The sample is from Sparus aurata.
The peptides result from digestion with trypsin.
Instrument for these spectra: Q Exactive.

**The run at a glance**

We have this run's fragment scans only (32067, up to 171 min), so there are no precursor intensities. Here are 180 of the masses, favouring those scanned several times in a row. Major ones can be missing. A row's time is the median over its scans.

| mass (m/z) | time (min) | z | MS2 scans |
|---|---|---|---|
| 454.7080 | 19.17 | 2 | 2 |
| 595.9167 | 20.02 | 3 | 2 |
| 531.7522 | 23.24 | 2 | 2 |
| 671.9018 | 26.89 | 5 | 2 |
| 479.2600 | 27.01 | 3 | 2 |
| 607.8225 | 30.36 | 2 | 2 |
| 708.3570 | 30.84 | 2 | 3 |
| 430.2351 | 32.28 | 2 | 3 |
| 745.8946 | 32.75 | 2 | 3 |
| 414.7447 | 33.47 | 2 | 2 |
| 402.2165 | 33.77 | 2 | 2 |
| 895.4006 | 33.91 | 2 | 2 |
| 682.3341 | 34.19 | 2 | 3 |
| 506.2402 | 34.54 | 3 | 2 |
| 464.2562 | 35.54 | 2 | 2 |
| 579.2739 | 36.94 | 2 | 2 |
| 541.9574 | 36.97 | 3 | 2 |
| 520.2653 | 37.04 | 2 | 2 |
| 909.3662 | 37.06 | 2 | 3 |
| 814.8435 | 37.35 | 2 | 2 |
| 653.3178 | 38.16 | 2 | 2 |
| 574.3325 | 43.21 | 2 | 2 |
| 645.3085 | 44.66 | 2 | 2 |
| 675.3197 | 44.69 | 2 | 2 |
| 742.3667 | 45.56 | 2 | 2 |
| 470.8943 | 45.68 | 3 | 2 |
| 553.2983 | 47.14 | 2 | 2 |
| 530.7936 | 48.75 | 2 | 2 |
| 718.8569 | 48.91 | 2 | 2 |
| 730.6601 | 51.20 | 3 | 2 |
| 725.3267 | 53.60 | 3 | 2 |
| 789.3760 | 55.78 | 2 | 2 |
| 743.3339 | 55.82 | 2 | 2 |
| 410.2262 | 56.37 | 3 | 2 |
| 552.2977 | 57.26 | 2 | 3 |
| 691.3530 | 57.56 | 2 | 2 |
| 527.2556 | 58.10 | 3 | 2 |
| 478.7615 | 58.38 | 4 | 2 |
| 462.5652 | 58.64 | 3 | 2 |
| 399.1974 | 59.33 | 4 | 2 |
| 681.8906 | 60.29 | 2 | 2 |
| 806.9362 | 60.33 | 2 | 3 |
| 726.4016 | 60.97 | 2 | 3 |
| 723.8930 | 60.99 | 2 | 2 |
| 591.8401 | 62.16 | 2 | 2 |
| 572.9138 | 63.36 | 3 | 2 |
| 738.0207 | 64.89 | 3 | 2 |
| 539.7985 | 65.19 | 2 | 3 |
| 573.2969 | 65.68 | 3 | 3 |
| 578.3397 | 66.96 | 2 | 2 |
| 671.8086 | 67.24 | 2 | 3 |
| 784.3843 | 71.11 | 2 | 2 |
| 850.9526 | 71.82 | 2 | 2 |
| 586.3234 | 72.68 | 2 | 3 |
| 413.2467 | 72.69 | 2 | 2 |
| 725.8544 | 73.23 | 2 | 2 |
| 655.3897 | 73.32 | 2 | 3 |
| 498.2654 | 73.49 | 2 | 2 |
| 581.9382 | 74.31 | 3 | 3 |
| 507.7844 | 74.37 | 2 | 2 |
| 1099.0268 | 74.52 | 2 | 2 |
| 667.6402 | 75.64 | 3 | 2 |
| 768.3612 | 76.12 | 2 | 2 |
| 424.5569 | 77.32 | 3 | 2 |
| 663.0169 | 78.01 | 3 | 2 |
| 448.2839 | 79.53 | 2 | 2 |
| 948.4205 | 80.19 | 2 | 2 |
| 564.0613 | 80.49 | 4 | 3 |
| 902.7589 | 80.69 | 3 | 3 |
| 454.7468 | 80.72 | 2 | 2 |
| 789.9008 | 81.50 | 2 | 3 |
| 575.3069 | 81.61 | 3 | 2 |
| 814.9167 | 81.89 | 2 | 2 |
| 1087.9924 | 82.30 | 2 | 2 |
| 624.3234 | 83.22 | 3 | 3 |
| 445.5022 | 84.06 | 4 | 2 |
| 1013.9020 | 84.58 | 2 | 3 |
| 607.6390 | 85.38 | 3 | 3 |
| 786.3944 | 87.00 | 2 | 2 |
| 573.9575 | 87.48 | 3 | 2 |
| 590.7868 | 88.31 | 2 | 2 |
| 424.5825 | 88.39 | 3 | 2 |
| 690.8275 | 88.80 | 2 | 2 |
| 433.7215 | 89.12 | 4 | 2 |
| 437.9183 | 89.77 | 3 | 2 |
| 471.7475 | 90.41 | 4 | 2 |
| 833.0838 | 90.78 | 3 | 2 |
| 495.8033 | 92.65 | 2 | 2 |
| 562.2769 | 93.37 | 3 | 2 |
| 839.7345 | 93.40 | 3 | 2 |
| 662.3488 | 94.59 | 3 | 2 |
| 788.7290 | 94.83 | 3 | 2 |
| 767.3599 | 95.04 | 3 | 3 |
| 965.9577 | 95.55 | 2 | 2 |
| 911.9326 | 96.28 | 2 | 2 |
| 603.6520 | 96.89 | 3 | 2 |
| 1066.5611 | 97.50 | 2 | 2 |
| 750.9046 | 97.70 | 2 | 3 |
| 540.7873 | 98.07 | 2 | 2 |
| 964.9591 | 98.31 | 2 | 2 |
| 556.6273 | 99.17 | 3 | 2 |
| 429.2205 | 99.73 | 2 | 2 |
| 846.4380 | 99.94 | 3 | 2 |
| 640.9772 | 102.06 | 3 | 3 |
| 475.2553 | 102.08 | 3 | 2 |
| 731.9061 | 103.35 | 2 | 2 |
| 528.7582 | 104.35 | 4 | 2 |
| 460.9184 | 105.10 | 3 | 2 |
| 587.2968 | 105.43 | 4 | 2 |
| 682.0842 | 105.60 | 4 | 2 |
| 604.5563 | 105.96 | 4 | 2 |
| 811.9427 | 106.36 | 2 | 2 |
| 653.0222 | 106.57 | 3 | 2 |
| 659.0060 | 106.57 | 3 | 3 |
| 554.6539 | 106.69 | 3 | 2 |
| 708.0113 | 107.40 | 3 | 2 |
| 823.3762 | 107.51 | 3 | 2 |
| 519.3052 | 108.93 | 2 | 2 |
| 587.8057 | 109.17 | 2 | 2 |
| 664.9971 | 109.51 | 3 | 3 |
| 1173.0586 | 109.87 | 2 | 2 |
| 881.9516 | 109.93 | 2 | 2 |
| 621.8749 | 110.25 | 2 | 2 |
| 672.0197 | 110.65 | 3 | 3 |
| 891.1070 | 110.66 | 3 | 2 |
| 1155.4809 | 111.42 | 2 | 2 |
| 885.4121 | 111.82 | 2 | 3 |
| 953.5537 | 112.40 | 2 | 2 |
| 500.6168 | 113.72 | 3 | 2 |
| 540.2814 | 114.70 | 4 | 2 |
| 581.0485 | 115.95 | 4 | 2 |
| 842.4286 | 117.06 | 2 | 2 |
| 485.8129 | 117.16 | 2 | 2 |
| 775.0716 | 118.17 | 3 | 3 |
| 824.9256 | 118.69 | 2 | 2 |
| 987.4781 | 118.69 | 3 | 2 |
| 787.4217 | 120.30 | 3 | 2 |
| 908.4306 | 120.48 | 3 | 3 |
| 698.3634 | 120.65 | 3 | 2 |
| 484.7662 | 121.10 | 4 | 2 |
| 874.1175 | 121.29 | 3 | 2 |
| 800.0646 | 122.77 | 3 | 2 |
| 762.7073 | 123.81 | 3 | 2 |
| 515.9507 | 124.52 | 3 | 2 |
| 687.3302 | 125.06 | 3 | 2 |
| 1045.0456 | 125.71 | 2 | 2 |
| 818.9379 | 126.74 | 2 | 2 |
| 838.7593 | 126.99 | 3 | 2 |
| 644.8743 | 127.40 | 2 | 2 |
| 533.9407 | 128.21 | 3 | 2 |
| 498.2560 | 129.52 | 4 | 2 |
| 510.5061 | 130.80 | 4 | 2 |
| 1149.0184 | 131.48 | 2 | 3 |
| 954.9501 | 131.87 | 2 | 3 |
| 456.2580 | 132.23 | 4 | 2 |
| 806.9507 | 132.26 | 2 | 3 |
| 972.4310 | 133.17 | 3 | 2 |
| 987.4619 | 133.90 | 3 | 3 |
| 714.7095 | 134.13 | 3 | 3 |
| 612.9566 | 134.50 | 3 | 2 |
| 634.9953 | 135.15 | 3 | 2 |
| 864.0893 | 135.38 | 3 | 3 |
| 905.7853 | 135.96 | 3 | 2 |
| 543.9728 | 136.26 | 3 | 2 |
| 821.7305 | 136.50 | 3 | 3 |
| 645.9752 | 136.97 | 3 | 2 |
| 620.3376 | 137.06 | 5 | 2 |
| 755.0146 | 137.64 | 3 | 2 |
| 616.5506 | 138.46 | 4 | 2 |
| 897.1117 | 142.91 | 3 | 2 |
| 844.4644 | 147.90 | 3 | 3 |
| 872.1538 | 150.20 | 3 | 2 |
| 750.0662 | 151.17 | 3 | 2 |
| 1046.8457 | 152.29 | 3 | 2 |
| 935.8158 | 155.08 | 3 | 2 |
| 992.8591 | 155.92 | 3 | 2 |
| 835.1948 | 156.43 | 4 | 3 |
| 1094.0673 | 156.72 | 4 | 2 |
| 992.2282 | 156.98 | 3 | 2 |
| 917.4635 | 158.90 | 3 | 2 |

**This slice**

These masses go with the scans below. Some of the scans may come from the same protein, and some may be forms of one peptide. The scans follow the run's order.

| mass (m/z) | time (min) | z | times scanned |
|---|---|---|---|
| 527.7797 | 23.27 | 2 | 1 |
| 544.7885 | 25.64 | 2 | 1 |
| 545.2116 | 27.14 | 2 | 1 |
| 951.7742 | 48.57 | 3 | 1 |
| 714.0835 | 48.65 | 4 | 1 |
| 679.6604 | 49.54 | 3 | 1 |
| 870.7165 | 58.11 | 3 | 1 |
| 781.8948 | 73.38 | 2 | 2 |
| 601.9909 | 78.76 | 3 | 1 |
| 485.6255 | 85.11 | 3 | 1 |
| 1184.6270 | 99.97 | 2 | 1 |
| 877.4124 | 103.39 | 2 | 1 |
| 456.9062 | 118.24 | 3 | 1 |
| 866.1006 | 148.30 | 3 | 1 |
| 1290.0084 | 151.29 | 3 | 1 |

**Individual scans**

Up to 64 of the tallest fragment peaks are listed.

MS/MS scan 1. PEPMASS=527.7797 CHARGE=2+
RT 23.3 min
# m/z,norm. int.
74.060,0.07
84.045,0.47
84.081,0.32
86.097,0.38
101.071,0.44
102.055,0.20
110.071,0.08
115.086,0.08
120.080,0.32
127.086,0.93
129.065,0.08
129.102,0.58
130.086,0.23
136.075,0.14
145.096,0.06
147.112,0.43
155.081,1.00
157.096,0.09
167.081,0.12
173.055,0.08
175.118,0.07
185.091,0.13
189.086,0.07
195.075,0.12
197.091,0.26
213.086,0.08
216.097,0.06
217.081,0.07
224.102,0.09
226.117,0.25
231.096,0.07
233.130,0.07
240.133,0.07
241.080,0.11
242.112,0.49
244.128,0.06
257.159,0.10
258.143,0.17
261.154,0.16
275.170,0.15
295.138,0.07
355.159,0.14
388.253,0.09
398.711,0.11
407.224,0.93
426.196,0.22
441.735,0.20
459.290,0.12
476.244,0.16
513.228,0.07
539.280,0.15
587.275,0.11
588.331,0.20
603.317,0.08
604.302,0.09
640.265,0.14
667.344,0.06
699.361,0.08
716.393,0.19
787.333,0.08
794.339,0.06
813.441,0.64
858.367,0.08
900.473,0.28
Match: GPSPQEAIQK
Conf.: confident
Competing matches: nothing close
Source protein: Charged multivesicular body protein 4Bb (LOC115585719, A0A671VWL8)
Ions assigned: 147.11 is y_1 +K | 275.17 is y_2 +Q | 388.25 is y_3 +I | 459.29 is y_4 +A | 588.33 is y_5 +E | 716.39 is y_6 +Q | 813.44 is y_7 +P | 407.22 is y_7(2+) | 900.47 is y_8 +S | 155.08 is b_2 +GP | 242.11 is b_3 +S | 129.10 is y_1-H2O | 130.09 is y_1-NH3 | 257.16 is y_2-H2O | 258.14 is y_2-NH3 | 699.36 is y_6-NH3 | 398.71 is y_7-NH3(2+) | 441.74 is y_8-H2O(2+) | 224.10 is b_3-H2O | 127.09 is a_2 | 157.10 is int. PS-CO | 167.08 is int. PS-H2O | 185.09 is int. PS | 226.12 is int. PQ | 355.16 is int. PQE | 426.20 is int. PQEA | 539.28 is int. PQEAI | 84.05 is imm(E-H2O) | 84.08 is imm(K-NH3) | 86.10 is imm(L/I) | 101.07 is imm(Q) | 102.06 is imm(E)

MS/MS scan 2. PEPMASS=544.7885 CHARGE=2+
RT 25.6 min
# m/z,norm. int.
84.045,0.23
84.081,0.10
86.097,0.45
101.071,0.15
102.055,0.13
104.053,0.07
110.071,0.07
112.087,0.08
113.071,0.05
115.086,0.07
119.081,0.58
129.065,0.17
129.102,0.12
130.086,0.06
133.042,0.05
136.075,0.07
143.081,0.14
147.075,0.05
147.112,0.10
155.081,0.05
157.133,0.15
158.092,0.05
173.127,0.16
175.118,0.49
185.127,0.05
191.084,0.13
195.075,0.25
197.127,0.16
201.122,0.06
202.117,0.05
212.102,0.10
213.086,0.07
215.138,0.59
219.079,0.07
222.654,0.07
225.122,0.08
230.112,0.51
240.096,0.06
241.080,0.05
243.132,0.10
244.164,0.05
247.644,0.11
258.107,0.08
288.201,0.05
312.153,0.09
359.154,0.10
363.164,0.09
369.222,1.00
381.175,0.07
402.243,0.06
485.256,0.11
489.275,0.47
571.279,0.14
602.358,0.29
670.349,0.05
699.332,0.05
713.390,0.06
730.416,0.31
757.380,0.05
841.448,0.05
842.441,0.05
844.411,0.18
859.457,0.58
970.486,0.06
Match: TQEQISNIR
Conf.: confident
Competing matches: nothing close
Source protein: LIM and SH3 domain protein 1 (LASP1, A0A671W8L0)
Ions assigned: 175.12 is y_1 +R | 288.20 is y_2 +I | 402.24 is y_3 +N | 489.28 is y_4 +S | 602.36 is y_5 +I | 730.42 is y_6 +Q | 859.46 is y_7 +E | 230.11 is b_2 +TQ | 359.15 is b_3 +E | 158.09 is y_1-NH3 | 713.39 is y_6-NH3 | 841.45 is y_7-H2O | 970.49 is y_8-NH3 | 485.26 is y_8-H2O(2+) | 212.10 is b_2-H2O | 213.09 is b_2-NH3 | 202.12 is a_2 | 84.05 is imm(E-H2O) | 86.10 is imm(L/I) | 101.07 is imm(Q) | 102.06 is imm(E) | 112.09 is imm(R-NH3)

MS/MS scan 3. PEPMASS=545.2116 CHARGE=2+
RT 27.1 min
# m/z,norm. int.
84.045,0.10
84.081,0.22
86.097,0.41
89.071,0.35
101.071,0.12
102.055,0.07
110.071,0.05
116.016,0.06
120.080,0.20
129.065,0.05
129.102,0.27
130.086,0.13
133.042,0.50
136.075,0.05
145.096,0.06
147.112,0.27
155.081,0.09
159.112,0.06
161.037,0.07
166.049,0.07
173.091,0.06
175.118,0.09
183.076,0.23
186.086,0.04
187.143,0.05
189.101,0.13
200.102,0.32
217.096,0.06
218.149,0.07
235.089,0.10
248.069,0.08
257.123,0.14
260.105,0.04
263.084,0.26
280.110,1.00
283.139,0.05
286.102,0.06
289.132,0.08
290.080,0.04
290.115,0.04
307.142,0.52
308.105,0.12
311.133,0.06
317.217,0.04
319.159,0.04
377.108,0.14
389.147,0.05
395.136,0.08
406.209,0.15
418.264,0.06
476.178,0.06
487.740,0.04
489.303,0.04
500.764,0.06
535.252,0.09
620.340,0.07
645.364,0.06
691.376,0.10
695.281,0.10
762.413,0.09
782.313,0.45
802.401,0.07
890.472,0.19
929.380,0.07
Match: C(cam)FSC(cam)EVC(cam)K
Conf.: confident
Competing matches: nothing close
Source protein: LIM and SH3 domain protein 1 (LASP1, A0A671W8L0)
Ions assigned: 147.11 is y_1 +K | 307.14 is y_2 +C(cam) | 406.21 is y_3 +V | 535.25 is y_4 +E | 695.28 is y_5 +C(cam) | 782.31 is y_6 +S | 929.38 is y_7 +F | 308.11 is b_2 +C(cam)F | 395.14 is b_3 +S | 129.10 is y_1-H2O | 130.09 is y_1-NH3 | 289.13 is y_2-H2O | 290.12 is y_2-NH3 | 133.04 is a_1 | 280.11 is a_2 | 248.07 is int. SC(cam) | 260.11 is int. VC(cam) | 290.08 is int. C(cam)E | 377.11 is int. SC(cam)E | 389.15 is int. C(cam)EV | 476.18 is int. SC(cam)EV | 84.05 is imm(E-H2O) | 84.08 is imm(K-NH3) | 102.06 is imm(E) | 120.08 is imm(F)
Probable second peptide in the scan: AQGAAAMATVAK (2+, m/z 545.29): 200.10 is b_2 | 218.15 is y_2 | 257.12 is b_3 | 317.22 is y_3 | 418.26 is y_4 | 489.30 is y_5 | 620.34 is y_6 | 691.38 is y_7 | 762.41 is y_8 | 890.47 is y_10

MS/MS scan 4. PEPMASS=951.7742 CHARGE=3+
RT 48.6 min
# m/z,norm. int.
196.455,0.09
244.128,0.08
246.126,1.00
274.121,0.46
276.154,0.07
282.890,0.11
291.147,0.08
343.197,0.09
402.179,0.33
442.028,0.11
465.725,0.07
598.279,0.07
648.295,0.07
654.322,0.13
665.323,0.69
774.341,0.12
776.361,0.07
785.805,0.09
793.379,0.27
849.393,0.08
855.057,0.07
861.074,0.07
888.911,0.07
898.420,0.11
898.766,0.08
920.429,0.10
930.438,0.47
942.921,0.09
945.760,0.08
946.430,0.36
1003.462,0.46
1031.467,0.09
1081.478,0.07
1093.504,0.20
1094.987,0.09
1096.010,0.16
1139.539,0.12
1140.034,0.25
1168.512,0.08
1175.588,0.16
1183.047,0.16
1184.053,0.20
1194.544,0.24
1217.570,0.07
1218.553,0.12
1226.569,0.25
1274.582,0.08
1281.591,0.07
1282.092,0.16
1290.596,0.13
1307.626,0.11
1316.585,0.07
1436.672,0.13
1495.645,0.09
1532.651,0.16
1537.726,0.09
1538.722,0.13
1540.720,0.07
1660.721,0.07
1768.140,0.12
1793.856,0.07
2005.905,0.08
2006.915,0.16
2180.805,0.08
Match: C(cam)LQSSSGKPDQQTELTYHQPYTER
Conf.: confident
Competing matches: nothing close
Source protein: Inositol polyphosphate-1-phosphatase (INPP1, A0A671U2H8)
Ions assigned: 665.32 is y_5 | 793.38 is y_6 +Q | 930.44 is y_7 +H | 465.73 is y_7(2+) | 1093.50 is y_8 +Y | 1194.54 is y_9 +T | 1307.63 is y_10 +L | 654.32 is y_10(2+) | 1436.67 is y_11 +E | 1537.73 is y_12 +T | 1793.86 is y_14 +QQ | 2005.91 is y_16 +PD | 1003.46 is y_16(2+) | 1096.01 is y_18(2+) +GK | 1139.54 is y_19(2+) +S | 1183.05 is y_20(2+) +S | 1226.57 is y_21(2+) +S | 1290.60 is y_22(2+) +Q | 274.12 is b_2 +C(cam)L | 402.18 is b_3 +Q | 1316.59 is b_12 | 1094.99 is b_19(2+) | 648.30 is y_5-NH3 | 776.36 is y_6-NH3 | 888.91 is y_14-NH3(2+) | 946.43 is y_15-NH3(2+) | 1217.57 is y_21-H2O(2+) | 1281.59 is y_22-H2O(2+) | 1282.09 is y_22-NH3(2+) | 246.13 is a_2 | 945.76 is precursor-H2O(3+) | 1140.03 is y_19(2+) M+1 | 1538.72 is y_12 M+1 | 2006.92 is y_16 M+1

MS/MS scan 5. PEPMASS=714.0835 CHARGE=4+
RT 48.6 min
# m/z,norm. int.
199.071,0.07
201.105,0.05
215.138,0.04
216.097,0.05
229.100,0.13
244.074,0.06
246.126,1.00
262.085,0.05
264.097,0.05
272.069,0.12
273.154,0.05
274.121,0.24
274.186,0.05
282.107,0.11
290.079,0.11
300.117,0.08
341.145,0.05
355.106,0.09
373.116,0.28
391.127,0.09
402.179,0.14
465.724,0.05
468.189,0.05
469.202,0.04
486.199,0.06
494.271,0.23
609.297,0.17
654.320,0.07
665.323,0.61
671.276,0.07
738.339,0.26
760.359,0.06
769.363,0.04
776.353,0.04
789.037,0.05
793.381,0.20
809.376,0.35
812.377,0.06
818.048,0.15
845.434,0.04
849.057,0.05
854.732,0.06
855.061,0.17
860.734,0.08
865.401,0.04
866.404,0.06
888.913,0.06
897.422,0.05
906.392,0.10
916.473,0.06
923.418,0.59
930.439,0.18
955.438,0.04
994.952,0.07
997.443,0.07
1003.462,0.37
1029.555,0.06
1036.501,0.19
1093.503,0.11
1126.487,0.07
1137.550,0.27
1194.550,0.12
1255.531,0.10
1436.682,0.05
The same neutral mass as scan 4, in a different charge state and at about the same time. The peaks in common include scan 4's y_6, y_7, y_7(2+), y_8, y_9, y_10(2+), y_11 and y_16(2+).
Match: C(cam)LQSSSGKPDQQTELTYHQPYTER
Conf.: confident
Competing matches: nothing close
Source protein: Inositol polyphosphate-1-phosphatase (INPP1, A0A671U2H8)
Ions assigned: 665.32 is y_5 | 793.38 is y_6 +Q | 930.44 is y_7 +H | 465.72 is y_7(2+) | 1093.50 is y_8 +Y | 1194.55 is y_9 +T | 654.32 is y_10(2+) +L | 1436.68 is y_11 +E | 769.36 is y_12(2+) +T | 897.42 is y_14(2+) +QQ | 1003.46 is y_16(2+) +PD | 789.04 is y_20(3+) | 818.05 is y_21(3+) +S | 860.73 is y_22(3+) +Q | 274.12 is b_2 +C(cam)L | 402.18 is b_3 +Q | 776.35 is y_6-NH3 | 760.36 is y_12-H2O(2+) | 888.91 is y_14-NH3(2+) | 994.95 is y_16-NH3(2+) | 246.13 is a_2 | 215.14 is int. LT | 216.10 is int. QS | 273.15 is int. SGK | 341.15 is int. PDQ | 469.20 is int. PDQQ

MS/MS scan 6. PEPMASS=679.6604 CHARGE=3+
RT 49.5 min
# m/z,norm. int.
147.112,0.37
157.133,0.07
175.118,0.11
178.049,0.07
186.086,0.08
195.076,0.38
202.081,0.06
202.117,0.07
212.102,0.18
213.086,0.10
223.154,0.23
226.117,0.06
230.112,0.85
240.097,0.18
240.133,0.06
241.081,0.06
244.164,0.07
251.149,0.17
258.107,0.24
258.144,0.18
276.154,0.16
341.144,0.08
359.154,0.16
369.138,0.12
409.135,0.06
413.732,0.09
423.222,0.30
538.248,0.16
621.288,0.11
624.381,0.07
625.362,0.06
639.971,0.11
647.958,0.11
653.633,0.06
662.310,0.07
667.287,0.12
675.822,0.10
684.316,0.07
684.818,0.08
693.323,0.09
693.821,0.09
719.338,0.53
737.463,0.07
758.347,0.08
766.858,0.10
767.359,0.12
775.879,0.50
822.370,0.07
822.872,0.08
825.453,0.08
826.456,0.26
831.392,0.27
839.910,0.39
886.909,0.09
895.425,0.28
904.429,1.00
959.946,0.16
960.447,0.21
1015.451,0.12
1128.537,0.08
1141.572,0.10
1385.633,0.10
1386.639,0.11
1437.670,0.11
Compared with scan 2, this peptide measures about 948.40 Da heavier. Recurring here: scan 2's b_2 and b_3. Shifted by that mass: scan 2's y_4 to 1437.67 (y_11 here).
Match: TQEQISNIRYHEDFEK
Conf.: confident
Competing matches: nothing close
Source protein: LIM and SH3 domain protein 1 (LASP1, A0A671W8L0)
Ions assigned: 147.11 is y_1 +K | 276.15 is y_2 +E | 423.22 is y_3 +F | 538.25 is y_4 +D | 667.29 is y_5 +E | 675.82 is y_10(2+) | 1437.67 is y_11 +S | 719.34 is y_11(2+) | 775.88 is y_12(2+) +I | 839.91 is y_13(2+) +Q | 904.43 is y_14(2+) +E | 230.11 is b_2 +TQ | 359.15 is b_3 +E | 258.14 is y_2-H2O | 831.39 is y_13-NH3(2+) | 895.43 is y_14-H2O(2+) | 959.95 is y_15-NH3(2+) | 212.10 is b_2-H2O | 213.09 is b_2-NH3 | 341.14 is b_3-H2O | 202.12 is a_2 | 202.08 is int. SN | 240.10 is int. QE-H2O | 258.11 is int. QE | 960.45 is y_15-NH3(2+) M+1

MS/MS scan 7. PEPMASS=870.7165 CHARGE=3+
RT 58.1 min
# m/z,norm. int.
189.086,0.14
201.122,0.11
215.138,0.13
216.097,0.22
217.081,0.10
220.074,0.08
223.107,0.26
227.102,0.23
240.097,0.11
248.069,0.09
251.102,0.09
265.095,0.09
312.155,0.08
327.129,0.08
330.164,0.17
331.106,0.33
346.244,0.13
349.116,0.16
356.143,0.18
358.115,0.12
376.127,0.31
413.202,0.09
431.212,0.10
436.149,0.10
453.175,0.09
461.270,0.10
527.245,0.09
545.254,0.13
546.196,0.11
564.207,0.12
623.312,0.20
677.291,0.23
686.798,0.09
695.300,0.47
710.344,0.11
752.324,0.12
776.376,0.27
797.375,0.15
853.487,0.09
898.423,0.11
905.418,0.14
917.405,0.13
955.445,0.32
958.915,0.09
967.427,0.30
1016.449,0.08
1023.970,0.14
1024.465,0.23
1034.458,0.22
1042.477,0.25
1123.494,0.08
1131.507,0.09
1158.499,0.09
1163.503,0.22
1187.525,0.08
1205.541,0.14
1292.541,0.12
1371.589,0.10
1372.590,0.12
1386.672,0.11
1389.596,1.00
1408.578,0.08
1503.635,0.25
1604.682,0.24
Match: STC(cam)SQITDITNPEEEEGEEDAKK
Conf.: confident
Competing matches: nothing close
Source protein: Family with sequence similarity 114 member A2 (FAM114A2, A0A671TT18)
Ions assigned: 346.24 is y_3 +AKK | 461.27 is y_4 +D | 776.38 is y_7 +GEE | 905.42 is y_8 +E | 1034.46 is y_9 +E | 1163.50 is y_10 +E | 1292.54 is y_11 +E | 1389.60 is y_12 +P | 695.30 is y_12(2+) | 1503.64 is y_13 +N | 752.32 is y_13(2+) | 1604.68 is y_14 +T | 967.43 is y_17(2+) +TDI | 1023.97 is y_18(2+) +I | 1131.51 is y_20(2+) +SQ | 189.09 is b_2 +ST | 349.12 is b_3 +C(cam) | 436.15 is b_4 +S | 564.21 is b_5 +Q | 677.29 is b_6 +I | 1016.45 is y_9-H2O | 1371.59 is y_12-H2O | 958.92 is y_17-NH3(2+) | 331.11 is b_3-H2O | 546.20 is b_5-H2O | 215.14 is int. IT | 216.10 is int. SQ | 217.08 is int. TD | 220.07 is int. C(cam)S-CO | 227.10 is int. PE | 248.07 is int. C(cam)S | 312.16 is int. ITD-H2O | 330.16 is int. ITD | 356.14 is int. PEE | 358.12 is int. C(cam)SQ-H2O | 376.13 is int. C(cam)SQ | 431.21 is int. TDIT | 1024.47 is y_18(2+) M+1 | 1372.59 is y_12-H2O M+1

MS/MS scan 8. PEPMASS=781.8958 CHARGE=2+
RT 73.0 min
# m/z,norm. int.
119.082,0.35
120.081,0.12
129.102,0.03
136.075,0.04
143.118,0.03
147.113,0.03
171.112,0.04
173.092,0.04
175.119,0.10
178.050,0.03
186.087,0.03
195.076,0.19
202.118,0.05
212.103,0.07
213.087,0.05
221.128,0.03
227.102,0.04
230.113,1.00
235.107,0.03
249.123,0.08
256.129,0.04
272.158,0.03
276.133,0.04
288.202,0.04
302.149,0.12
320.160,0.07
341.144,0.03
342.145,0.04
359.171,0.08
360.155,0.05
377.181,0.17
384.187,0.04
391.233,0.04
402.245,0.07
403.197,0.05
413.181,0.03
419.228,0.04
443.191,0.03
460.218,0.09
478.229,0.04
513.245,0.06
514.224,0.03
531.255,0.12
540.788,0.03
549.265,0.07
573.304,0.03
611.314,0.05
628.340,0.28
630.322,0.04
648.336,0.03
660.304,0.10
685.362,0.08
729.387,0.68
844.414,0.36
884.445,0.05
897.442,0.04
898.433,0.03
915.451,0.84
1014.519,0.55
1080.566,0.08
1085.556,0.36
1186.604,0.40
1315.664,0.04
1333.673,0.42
Match: TQFTAVADTPENLR
Conf.: confident
Competing matches: nothing close
Source protein: LIM and SH3 domain protein 1 (LASP1, A0A671W8L0)
Ions assigned: 175.12 is y_1 +R | 288.20 is y_2 +L | 402.25 is y_3 +N | 628.34 is y_5 +PE | 729.39 is y_6 +T | 844.41 is y_7 +D | 915.45 is y_8 +A | 1014.52 is y_9 +V | 1085.56 is y_10 +A | 1186.60 is y_11 +T | 1333.67 is y_12 +F | 230.11 is b_2 +TQ | 377.18 is b_3 +F | 478.23 is b_4 +T | 549.27 is b_5 +A | 648.34 is b_6 +V | 611.31 is y_5-NH3 | 897.44 is y_8-H2O | 898.43 is y_8-NH3 | 1315.66 is y_12-H2O | 212.10 is b_2-H2O | 213.09 is b_2-NH3 | 359.17 is b_3-H2O | 360.16 is b_3-NH3 | 460.22 is b_4-H2O | 531.26 is b_5-H2O | 630.32 is b_6-H2O | 202.12 is a_2 | 143.12 is int. AV-CO | 171.11 is int. AV | 173.09 is int. TA | 221.13 is int. FT-CO | 227.10 is int. PE | 249.12 is int. FT | 272.16 is int. TAV | 276.13 is int. QF | 302.15 is int. FTA-H2O | 320.16 is int. FTA | 341.14 is int. PEN | 419.23 is int. FTAV | 120.08 is imm(F)

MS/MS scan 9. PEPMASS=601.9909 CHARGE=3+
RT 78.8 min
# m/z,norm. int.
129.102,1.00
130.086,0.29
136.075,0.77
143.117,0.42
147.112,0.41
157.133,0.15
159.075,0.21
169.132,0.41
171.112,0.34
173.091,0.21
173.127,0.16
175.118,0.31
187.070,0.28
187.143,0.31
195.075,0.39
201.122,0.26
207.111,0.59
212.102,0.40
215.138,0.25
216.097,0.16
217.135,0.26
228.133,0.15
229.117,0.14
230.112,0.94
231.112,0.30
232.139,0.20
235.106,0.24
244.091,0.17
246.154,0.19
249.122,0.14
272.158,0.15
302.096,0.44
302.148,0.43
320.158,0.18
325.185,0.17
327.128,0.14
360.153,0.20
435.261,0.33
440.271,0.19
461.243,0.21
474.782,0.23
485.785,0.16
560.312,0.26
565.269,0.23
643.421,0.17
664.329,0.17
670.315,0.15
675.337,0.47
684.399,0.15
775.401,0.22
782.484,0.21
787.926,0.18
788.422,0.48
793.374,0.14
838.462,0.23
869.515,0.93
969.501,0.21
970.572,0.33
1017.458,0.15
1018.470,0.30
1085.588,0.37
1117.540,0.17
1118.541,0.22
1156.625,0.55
Compared with scan 8, the neutral mass is about 241.17 Da heavier. Recurring here: scan 8's b_2. Shifted by that mass: scan 8's y_3 to 643.42 (y_5 here), y_5 to 869.52 (y_7 here), y_7 to 1085.59 (y_9 here), y_8 to 1156.63 (y_10 here).
Match: TQFTAVADTPENLRLK
Conf.: probable
Competing matches: nothing close
Source protein: LIM and SH3 domain protein 1 (LASP1, A0A671W8L0)
Ions assigned: 147.11 is y_1 +K | 643.42 is y_5 | 869.52 is y_7 +PE | 435.26 is y_7(2+) | 485.79 is y_8(2+) +T | 1085.59 is y_9 +D | 1156.63 is y_10 +A | 787.93 is y_14(2+) | 230.11 is b_2 +TQ | 129.10 is y_1-H2O | 130.09 is y_1-NH3 | 212.10 is b_2-H2O | 360.15 is b_3-NH3 | 272.16 is int. TAV | 302.15 is int. FTA-H2O | 320.16 is int. FTA

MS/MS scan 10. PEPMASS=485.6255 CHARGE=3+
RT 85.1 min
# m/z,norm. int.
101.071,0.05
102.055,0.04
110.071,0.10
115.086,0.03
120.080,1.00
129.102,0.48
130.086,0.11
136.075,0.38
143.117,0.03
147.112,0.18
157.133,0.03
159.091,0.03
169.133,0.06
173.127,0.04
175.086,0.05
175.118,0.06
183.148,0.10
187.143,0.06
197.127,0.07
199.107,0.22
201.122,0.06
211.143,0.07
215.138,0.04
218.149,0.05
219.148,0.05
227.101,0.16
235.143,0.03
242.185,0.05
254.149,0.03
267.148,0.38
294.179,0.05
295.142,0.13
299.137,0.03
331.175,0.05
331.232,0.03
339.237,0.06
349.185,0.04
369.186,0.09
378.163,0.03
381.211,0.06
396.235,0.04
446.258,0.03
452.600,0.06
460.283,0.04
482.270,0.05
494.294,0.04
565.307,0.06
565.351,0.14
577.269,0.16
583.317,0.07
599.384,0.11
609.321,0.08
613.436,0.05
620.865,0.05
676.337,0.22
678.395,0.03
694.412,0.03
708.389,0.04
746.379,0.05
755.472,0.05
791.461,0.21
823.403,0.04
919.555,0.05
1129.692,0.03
Match: VPEPLKPTVISFK
Conf.: confident
Competing matches: nothing close
Source protein: RAB, member RAS oncogene family like 6 (RABL6, A0A671V267)
Ions assigned: 147.11 is y_1 +K | 294.18 is y_2 +F | 381.21 is y_3 +S | 494.29 is y_4 +I | 694.41 is y_6 +TV | 791.46 is y_7 +P | 396.24 is y_7(2+) | 919.56 is y_8 +K | 460.28 is y_8(2+) | 1129.69 is y_10 +PL | 565.35 is y_10(2+) | 678.40 is y_12(2+) +PE | 452.60 is y_12(3+) | 197.13 is b_2 +VP | 129.10 is y_1-H2O | 130.09 is y_1-NH3 | 620.87 is y_11-H2O(2+) | 169.13 is a_2 | 339.24 is int. PLK | 102.06 is imm(E) | 120.08 is imm(F)

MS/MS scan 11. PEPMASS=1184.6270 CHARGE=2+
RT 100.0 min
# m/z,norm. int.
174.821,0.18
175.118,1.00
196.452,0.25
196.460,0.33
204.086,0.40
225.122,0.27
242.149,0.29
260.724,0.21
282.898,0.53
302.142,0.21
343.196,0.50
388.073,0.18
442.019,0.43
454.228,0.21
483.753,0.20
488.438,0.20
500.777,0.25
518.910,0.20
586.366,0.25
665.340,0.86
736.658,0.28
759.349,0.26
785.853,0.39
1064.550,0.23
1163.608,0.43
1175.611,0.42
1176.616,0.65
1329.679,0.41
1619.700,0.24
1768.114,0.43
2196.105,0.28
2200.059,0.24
Match: IQTLQLQVDEAEERELAVQR
Conf.: probable
Competing matches: nothing close
Source protein: Tropomyosin 4b (tpm4b, A0A671YX44)
Ions assigned: 175.12 is y_1 +R | 586.37 is y_5 | 1329.68 is y_11 | 665.34 is y_11(2+) | 242.15 is b_2 +IQ | 343.20 is b_3 +T | 225.12 is b_2-NH3 | 1175.61 is precursor-H2O(2+)

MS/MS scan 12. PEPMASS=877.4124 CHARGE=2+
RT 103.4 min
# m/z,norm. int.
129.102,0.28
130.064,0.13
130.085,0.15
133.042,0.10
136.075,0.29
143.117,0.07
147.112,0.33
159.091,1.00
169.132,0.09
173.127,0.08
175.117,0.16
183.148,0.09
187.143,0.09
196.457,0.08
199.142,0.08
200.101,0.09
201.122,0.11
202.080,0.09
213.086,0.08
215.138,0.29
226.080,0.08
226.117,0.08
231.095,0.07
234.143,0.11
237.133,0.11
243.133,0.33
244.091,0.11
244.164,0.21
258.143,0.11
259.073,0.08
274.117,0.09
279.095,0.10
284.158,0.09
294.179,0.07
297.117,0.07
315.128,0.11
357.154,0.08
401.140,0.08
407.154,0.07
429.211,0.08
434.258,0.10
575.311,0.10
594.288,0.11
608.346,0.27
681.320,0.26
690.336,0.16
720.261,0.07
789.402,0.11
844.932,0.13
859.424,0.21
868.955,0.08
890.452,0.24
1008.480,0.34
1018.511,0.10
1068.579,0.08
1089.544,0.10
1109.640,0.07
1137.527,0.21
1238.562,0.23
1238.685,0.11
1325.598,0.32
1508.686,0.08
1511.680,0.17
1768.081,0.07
Match: IEWSTEMPVSC(cam)SLSK
Conf.: confident
Competing matches: nothing close
Source protein: Serine/threonine-protein kinase TBK1 (TBK1, A0A671WL41)
Ions assigned: 147.11 is y_1 +K | 234.14 is y_2 +S | 434.26 is y_4 +SL | 594.29 is y_5 +C(cam) | 681.32 is y_6 +S | 1008.48 is y_9 +MPV | 1137.53 is y_10 +E | 1238.56 is y_11 +T | 1325.60 is y_12 +S | 1511.68 is y_13 +W | 243.13 is b_2 +IE | 429.21 is b_3 +W | 129.10 is y_1-H2O | 130.09 is y_1-NH3 | 859.42 is y_8-H2O | 215.14 is a_2 | 173.13 is int. SL-CO | 201.12 is int. SL | 213.09 is int. TE-H2O | 231.10 is int. TE | 274.12 is int. WS | 284.16 is int. PVS | 133.04 is imm(C(cam)) | 159.09 is imm(W)
Probable second peptide in the scan: QMYDQAQTVDTDALR (2+, m/z 877.91): 175.12 is y_1 | 575.31 is y_5 | 690.34 is y_6 | 789.40 is y_7 | 890.45 is y_8 | 1018.51 is y_9 | 1089.54 is y_10

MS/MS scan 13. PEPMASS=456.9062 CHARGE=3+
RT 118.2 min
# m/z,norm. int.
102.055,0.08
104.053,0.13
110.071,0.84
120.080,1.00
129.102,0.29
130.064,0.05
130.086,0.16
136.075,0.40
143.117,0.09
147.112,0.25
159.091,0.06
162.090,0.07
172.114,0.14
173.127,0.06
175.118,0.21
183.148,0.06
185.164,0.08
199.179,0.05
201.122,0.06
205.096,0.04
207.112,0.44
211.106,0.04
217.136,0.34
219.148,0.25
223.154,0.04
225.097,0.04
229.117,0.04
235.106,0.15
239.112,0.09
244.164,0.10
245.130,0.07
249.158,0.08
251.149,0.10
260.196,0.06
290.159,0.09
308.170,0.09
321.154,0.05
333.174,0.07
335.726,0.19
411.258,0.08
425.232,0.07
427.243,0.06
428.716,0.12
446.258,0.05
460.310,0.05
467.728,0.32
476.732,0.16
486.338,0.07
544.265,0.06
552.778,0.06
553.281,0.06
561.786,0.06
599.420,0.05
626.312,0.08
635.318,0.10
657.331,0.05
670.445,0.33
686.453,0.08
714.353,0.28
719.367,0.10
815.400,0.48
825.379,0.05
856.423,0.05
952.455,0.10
Match: VFGLHTGGYVYR
Conf.: confident
Competing matches: nothing close
Source protein: Protein FAM111A-like (LOC115589220, A0A671UJ99)
Ions assigned: 175.12 is y_1 +R | 657.33 is y_5 | 714.35 is y_6 +G | 815.40 is y_7 +T | 952.46 is y_8 +H | 476.73 is y_8(2+) | 561.79 is y_10(2+) +GL | 635.32 is y_11(2+) +F | 321.15 is y_2-NH3 | 467.73 is y_8-H2O(2+) | 552.78 is y_10-H2O(2+) | 626.31 is y_11-H2O(2+) | 219.15 is a_2 | 205.10 is int. FG | 223.15 is int. LH-CO | 239.11 is int. HT | 251.15 is int. LH | 308.17 is int. GLH | 110.07 is imm(H) | 120.08 is imm(F) | 136.08 is imm(Y) | 553.28 is y_10-H2O(2+) M+1

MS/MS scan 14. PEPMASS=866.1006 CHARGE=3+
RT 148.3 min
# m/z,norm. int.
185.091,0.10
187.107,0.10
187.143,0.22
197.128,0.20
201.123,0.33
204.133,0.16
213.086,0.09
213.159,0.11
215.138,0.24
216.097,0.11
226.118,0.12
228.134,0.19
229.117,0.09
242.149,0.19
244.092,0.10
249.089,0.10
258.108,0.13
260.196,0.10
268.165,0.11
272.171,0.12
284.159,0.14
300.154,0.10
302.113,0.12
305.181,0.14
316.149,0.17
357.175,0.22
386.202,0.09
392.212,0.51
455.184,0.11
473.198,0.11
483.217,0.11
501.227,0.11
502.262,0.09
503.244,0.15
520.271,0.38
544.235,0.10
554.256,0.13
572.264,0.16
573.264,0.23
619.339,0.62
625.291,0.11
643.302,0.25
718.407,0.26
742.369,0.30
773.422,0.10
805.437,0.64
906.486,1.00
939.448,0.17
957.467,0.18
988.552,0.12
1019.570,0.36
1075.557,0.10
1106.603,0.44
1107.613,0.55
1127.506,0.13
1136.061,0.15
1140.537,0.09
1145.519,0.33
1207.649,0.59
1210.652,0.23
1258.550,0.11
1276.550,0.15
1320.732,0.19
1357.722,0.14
Match: VAADGSAAVGSAMGMLTSLTSVVQSTGK
Conf.: confident
Competing matches: nothing close
Source protein: Family with sequence similarity 114 member A2 (FAM114A2, A0A671TT18)
Ions assigned: 204.13 is y_2 +GK | 305.18 is y_3 +T | 392.21 is y_4 +S | 520.27 is y_5 +Q | 619.34 is y_6 +V | 718.41 is y_7 +V | 805.44 is y_8 +S | 906.49 is y_9 +T | 1019.57 is y_10 +L | 1106.60 is y_11 +S | 1207.65 is y_12 +T | 1320.73 is y_13 +L | 242.15 is b_3 +VAA | 357.18 is b_4 +D | 501.23 is b_6 +GS | 572.26 is b_7 +A | 643.30 is b_8 +A | 742.37 is b_9 +V | 957.47 is b_12 +GSA | 1145.52 is b_14 +MG | 1276.55 is b_15 +M | 187.11 is y_2-NH3 | 502.26 is y_5-H2O | 503.24 is y_5-NH3 | 483.22 is b_6-H2O | 554.26 is b_7-H2O | 625.29 is b_8-H2O | 939.45 is b_12-H2O | 1127.51 is b_14-H2O | 1258.55 is b_15-H2O | 187.14 is int. LT-CO | 197.13 is int. LT-H2O | 201.12 is int. SL | 215.14 is int. LT | 216.10 is int. QS | 228.13 is int. VQ | 244.09 is int. ADG | 258.11 is int. AAD | 1107.61 is y_11 M+1

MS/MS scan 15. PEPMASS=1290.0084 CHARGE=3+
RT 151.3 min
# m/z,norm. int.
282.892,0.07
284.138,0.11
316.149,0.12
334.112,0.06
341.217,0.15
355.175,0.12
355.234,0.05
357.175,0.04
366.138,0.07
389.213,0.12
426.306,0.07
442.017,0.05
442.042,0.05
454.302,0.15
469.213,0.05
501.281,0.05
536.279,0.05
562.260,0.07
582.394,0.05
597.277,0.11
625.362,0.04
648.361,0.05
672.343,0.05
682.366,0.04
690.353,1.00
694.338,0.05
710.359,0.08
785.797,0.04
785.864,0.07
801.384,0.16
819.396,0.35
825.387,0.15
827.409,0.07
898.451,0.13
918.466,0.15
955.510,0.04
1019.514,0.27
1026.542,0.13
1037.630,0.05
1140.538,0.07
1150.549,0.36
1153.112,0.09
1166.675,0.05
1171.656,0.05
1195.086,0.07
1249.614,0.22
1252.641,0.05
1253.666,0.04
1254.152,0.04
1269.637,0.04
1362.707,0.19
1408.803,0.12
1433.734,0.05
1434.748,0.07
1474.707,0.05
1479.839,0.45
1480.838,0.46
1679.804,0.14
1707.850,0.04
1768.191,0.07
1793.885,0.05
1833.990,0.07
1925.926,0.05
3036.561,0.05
Match: VGLAIKPGTTVEELAPWANQIDMALVMTVEPGFGGQK
Conf.: confident
Competing matches: nothing close
Source protein: Ribulose-phosphate 3-epimerase (RPEL1, A0A671WDW9)
Ions assigned: 389.21 is y_4 | 536.28 is y_5 +F | 690.35 is y_7 +PG | 819.40 is y_8 +E | 918.47 is y_9 +V | 1019.51 is y_10 +T | 1150.55 is y_11 +M | 1249.61 is y_12 +V | 1362.71 is y_13 +L | 1433.73 is y_14 +A | 1679.80 is y_16 +DM | 1195.09 is y_22(2+) | 1707.85 is y_32(2+) | 341.22 is b_4 | 454.30 is b_5 +I | 582.39 is b_6 +K | 1037.63 is b_11 | 1166.68 is b_12 +E | 648.36 is b_13(2+) +E | 1408.80 is b_14 +L | 1479.84 is b_15 +A | 1833.99 is b_18 +PWA | 1253.67 is b_24(2+) | 801.38 is y_8-H2O | 426.31 is a_5 | 284.14 is int. PW | 355.18 is int. APW | 355.23 is int. GLAI | 357.18 is int. QID | 597.28 is int. PWANQ | 710.36 is int. PWANQI | 1434.75 is y_14 M+1 | 1480.84 is b_15 M+1

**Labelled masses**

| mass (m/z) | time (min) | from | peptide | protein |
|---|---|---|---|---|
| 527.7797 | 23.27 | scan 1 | GPSPQEAIQK | Charged multivesicular body protein 4Bb (A0A671VWL8) |
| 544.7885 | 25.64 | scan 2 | TQEQISNIR | LASP1 |
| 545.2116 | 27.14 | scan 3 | C(cam)FSC(cam)EVC(cam)K | LASP1 |
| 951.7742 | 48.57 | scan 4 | C(cam)LQSSSGKPDQQTELTYHQPYTER | INPP1 |
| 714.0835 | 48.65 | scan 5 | C(cam)LQSSSGKPDQQTELTYHQPYTER | INPP1 |
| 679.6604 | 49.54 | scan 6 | TQEQISNIRYHEDFEK | LASP1 |
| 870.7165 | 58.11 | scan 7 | STC(cam)SQITDITNPEEEEGEEDAKK | FAM114A2 |
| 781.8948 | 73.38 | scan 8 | TQFTAVADTPENLR | LASP1 |
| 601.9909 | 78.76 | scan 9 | TQFTAVADTPENLRLK | LASP1 |
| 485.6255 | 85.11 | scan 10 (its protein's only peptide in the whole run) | VPEPLKPTVISFK | RABL6 (rests on one peptide) |
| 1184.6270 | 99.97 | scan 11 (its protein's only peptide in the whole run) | IQTLQLQVDEAEERELAVQR | tpm4b (rests on one peptide) |
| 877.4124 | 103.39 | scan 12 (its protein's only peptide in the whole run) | IEWSTEMPVSC(cam)SLSK | TBK1 (rests on one peptide) |
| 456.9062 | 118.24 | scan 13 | VFGLHTGGYVYR | Protein FAM111A-like (A0A671UJ99) |
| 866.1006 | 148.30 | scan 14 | VAADGSAAVGSAMGMLTSLTSVVQSTGK | FAM114A2 |
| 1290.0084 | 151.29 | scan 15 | VGLAIKPGTTVEELAPWANQIDMALVMTVEPGFGGQK | RPEL1 |

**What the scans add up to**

- Scans 2, 3, 6, 8 and 9: 5 peptides of LIM and SH3 domain protein 1 (LASP1, A0A671W8L0). These scans cover residues 29-36, 60-75 and 113-128 of its 235 residues.
- Scans 7 and 14: 2 peptides of Family with sequence similarity 114 member A2 (FAM114A2, A0A671TT18). These scans cover residues 149-176 and 348-370 of its 492 residues.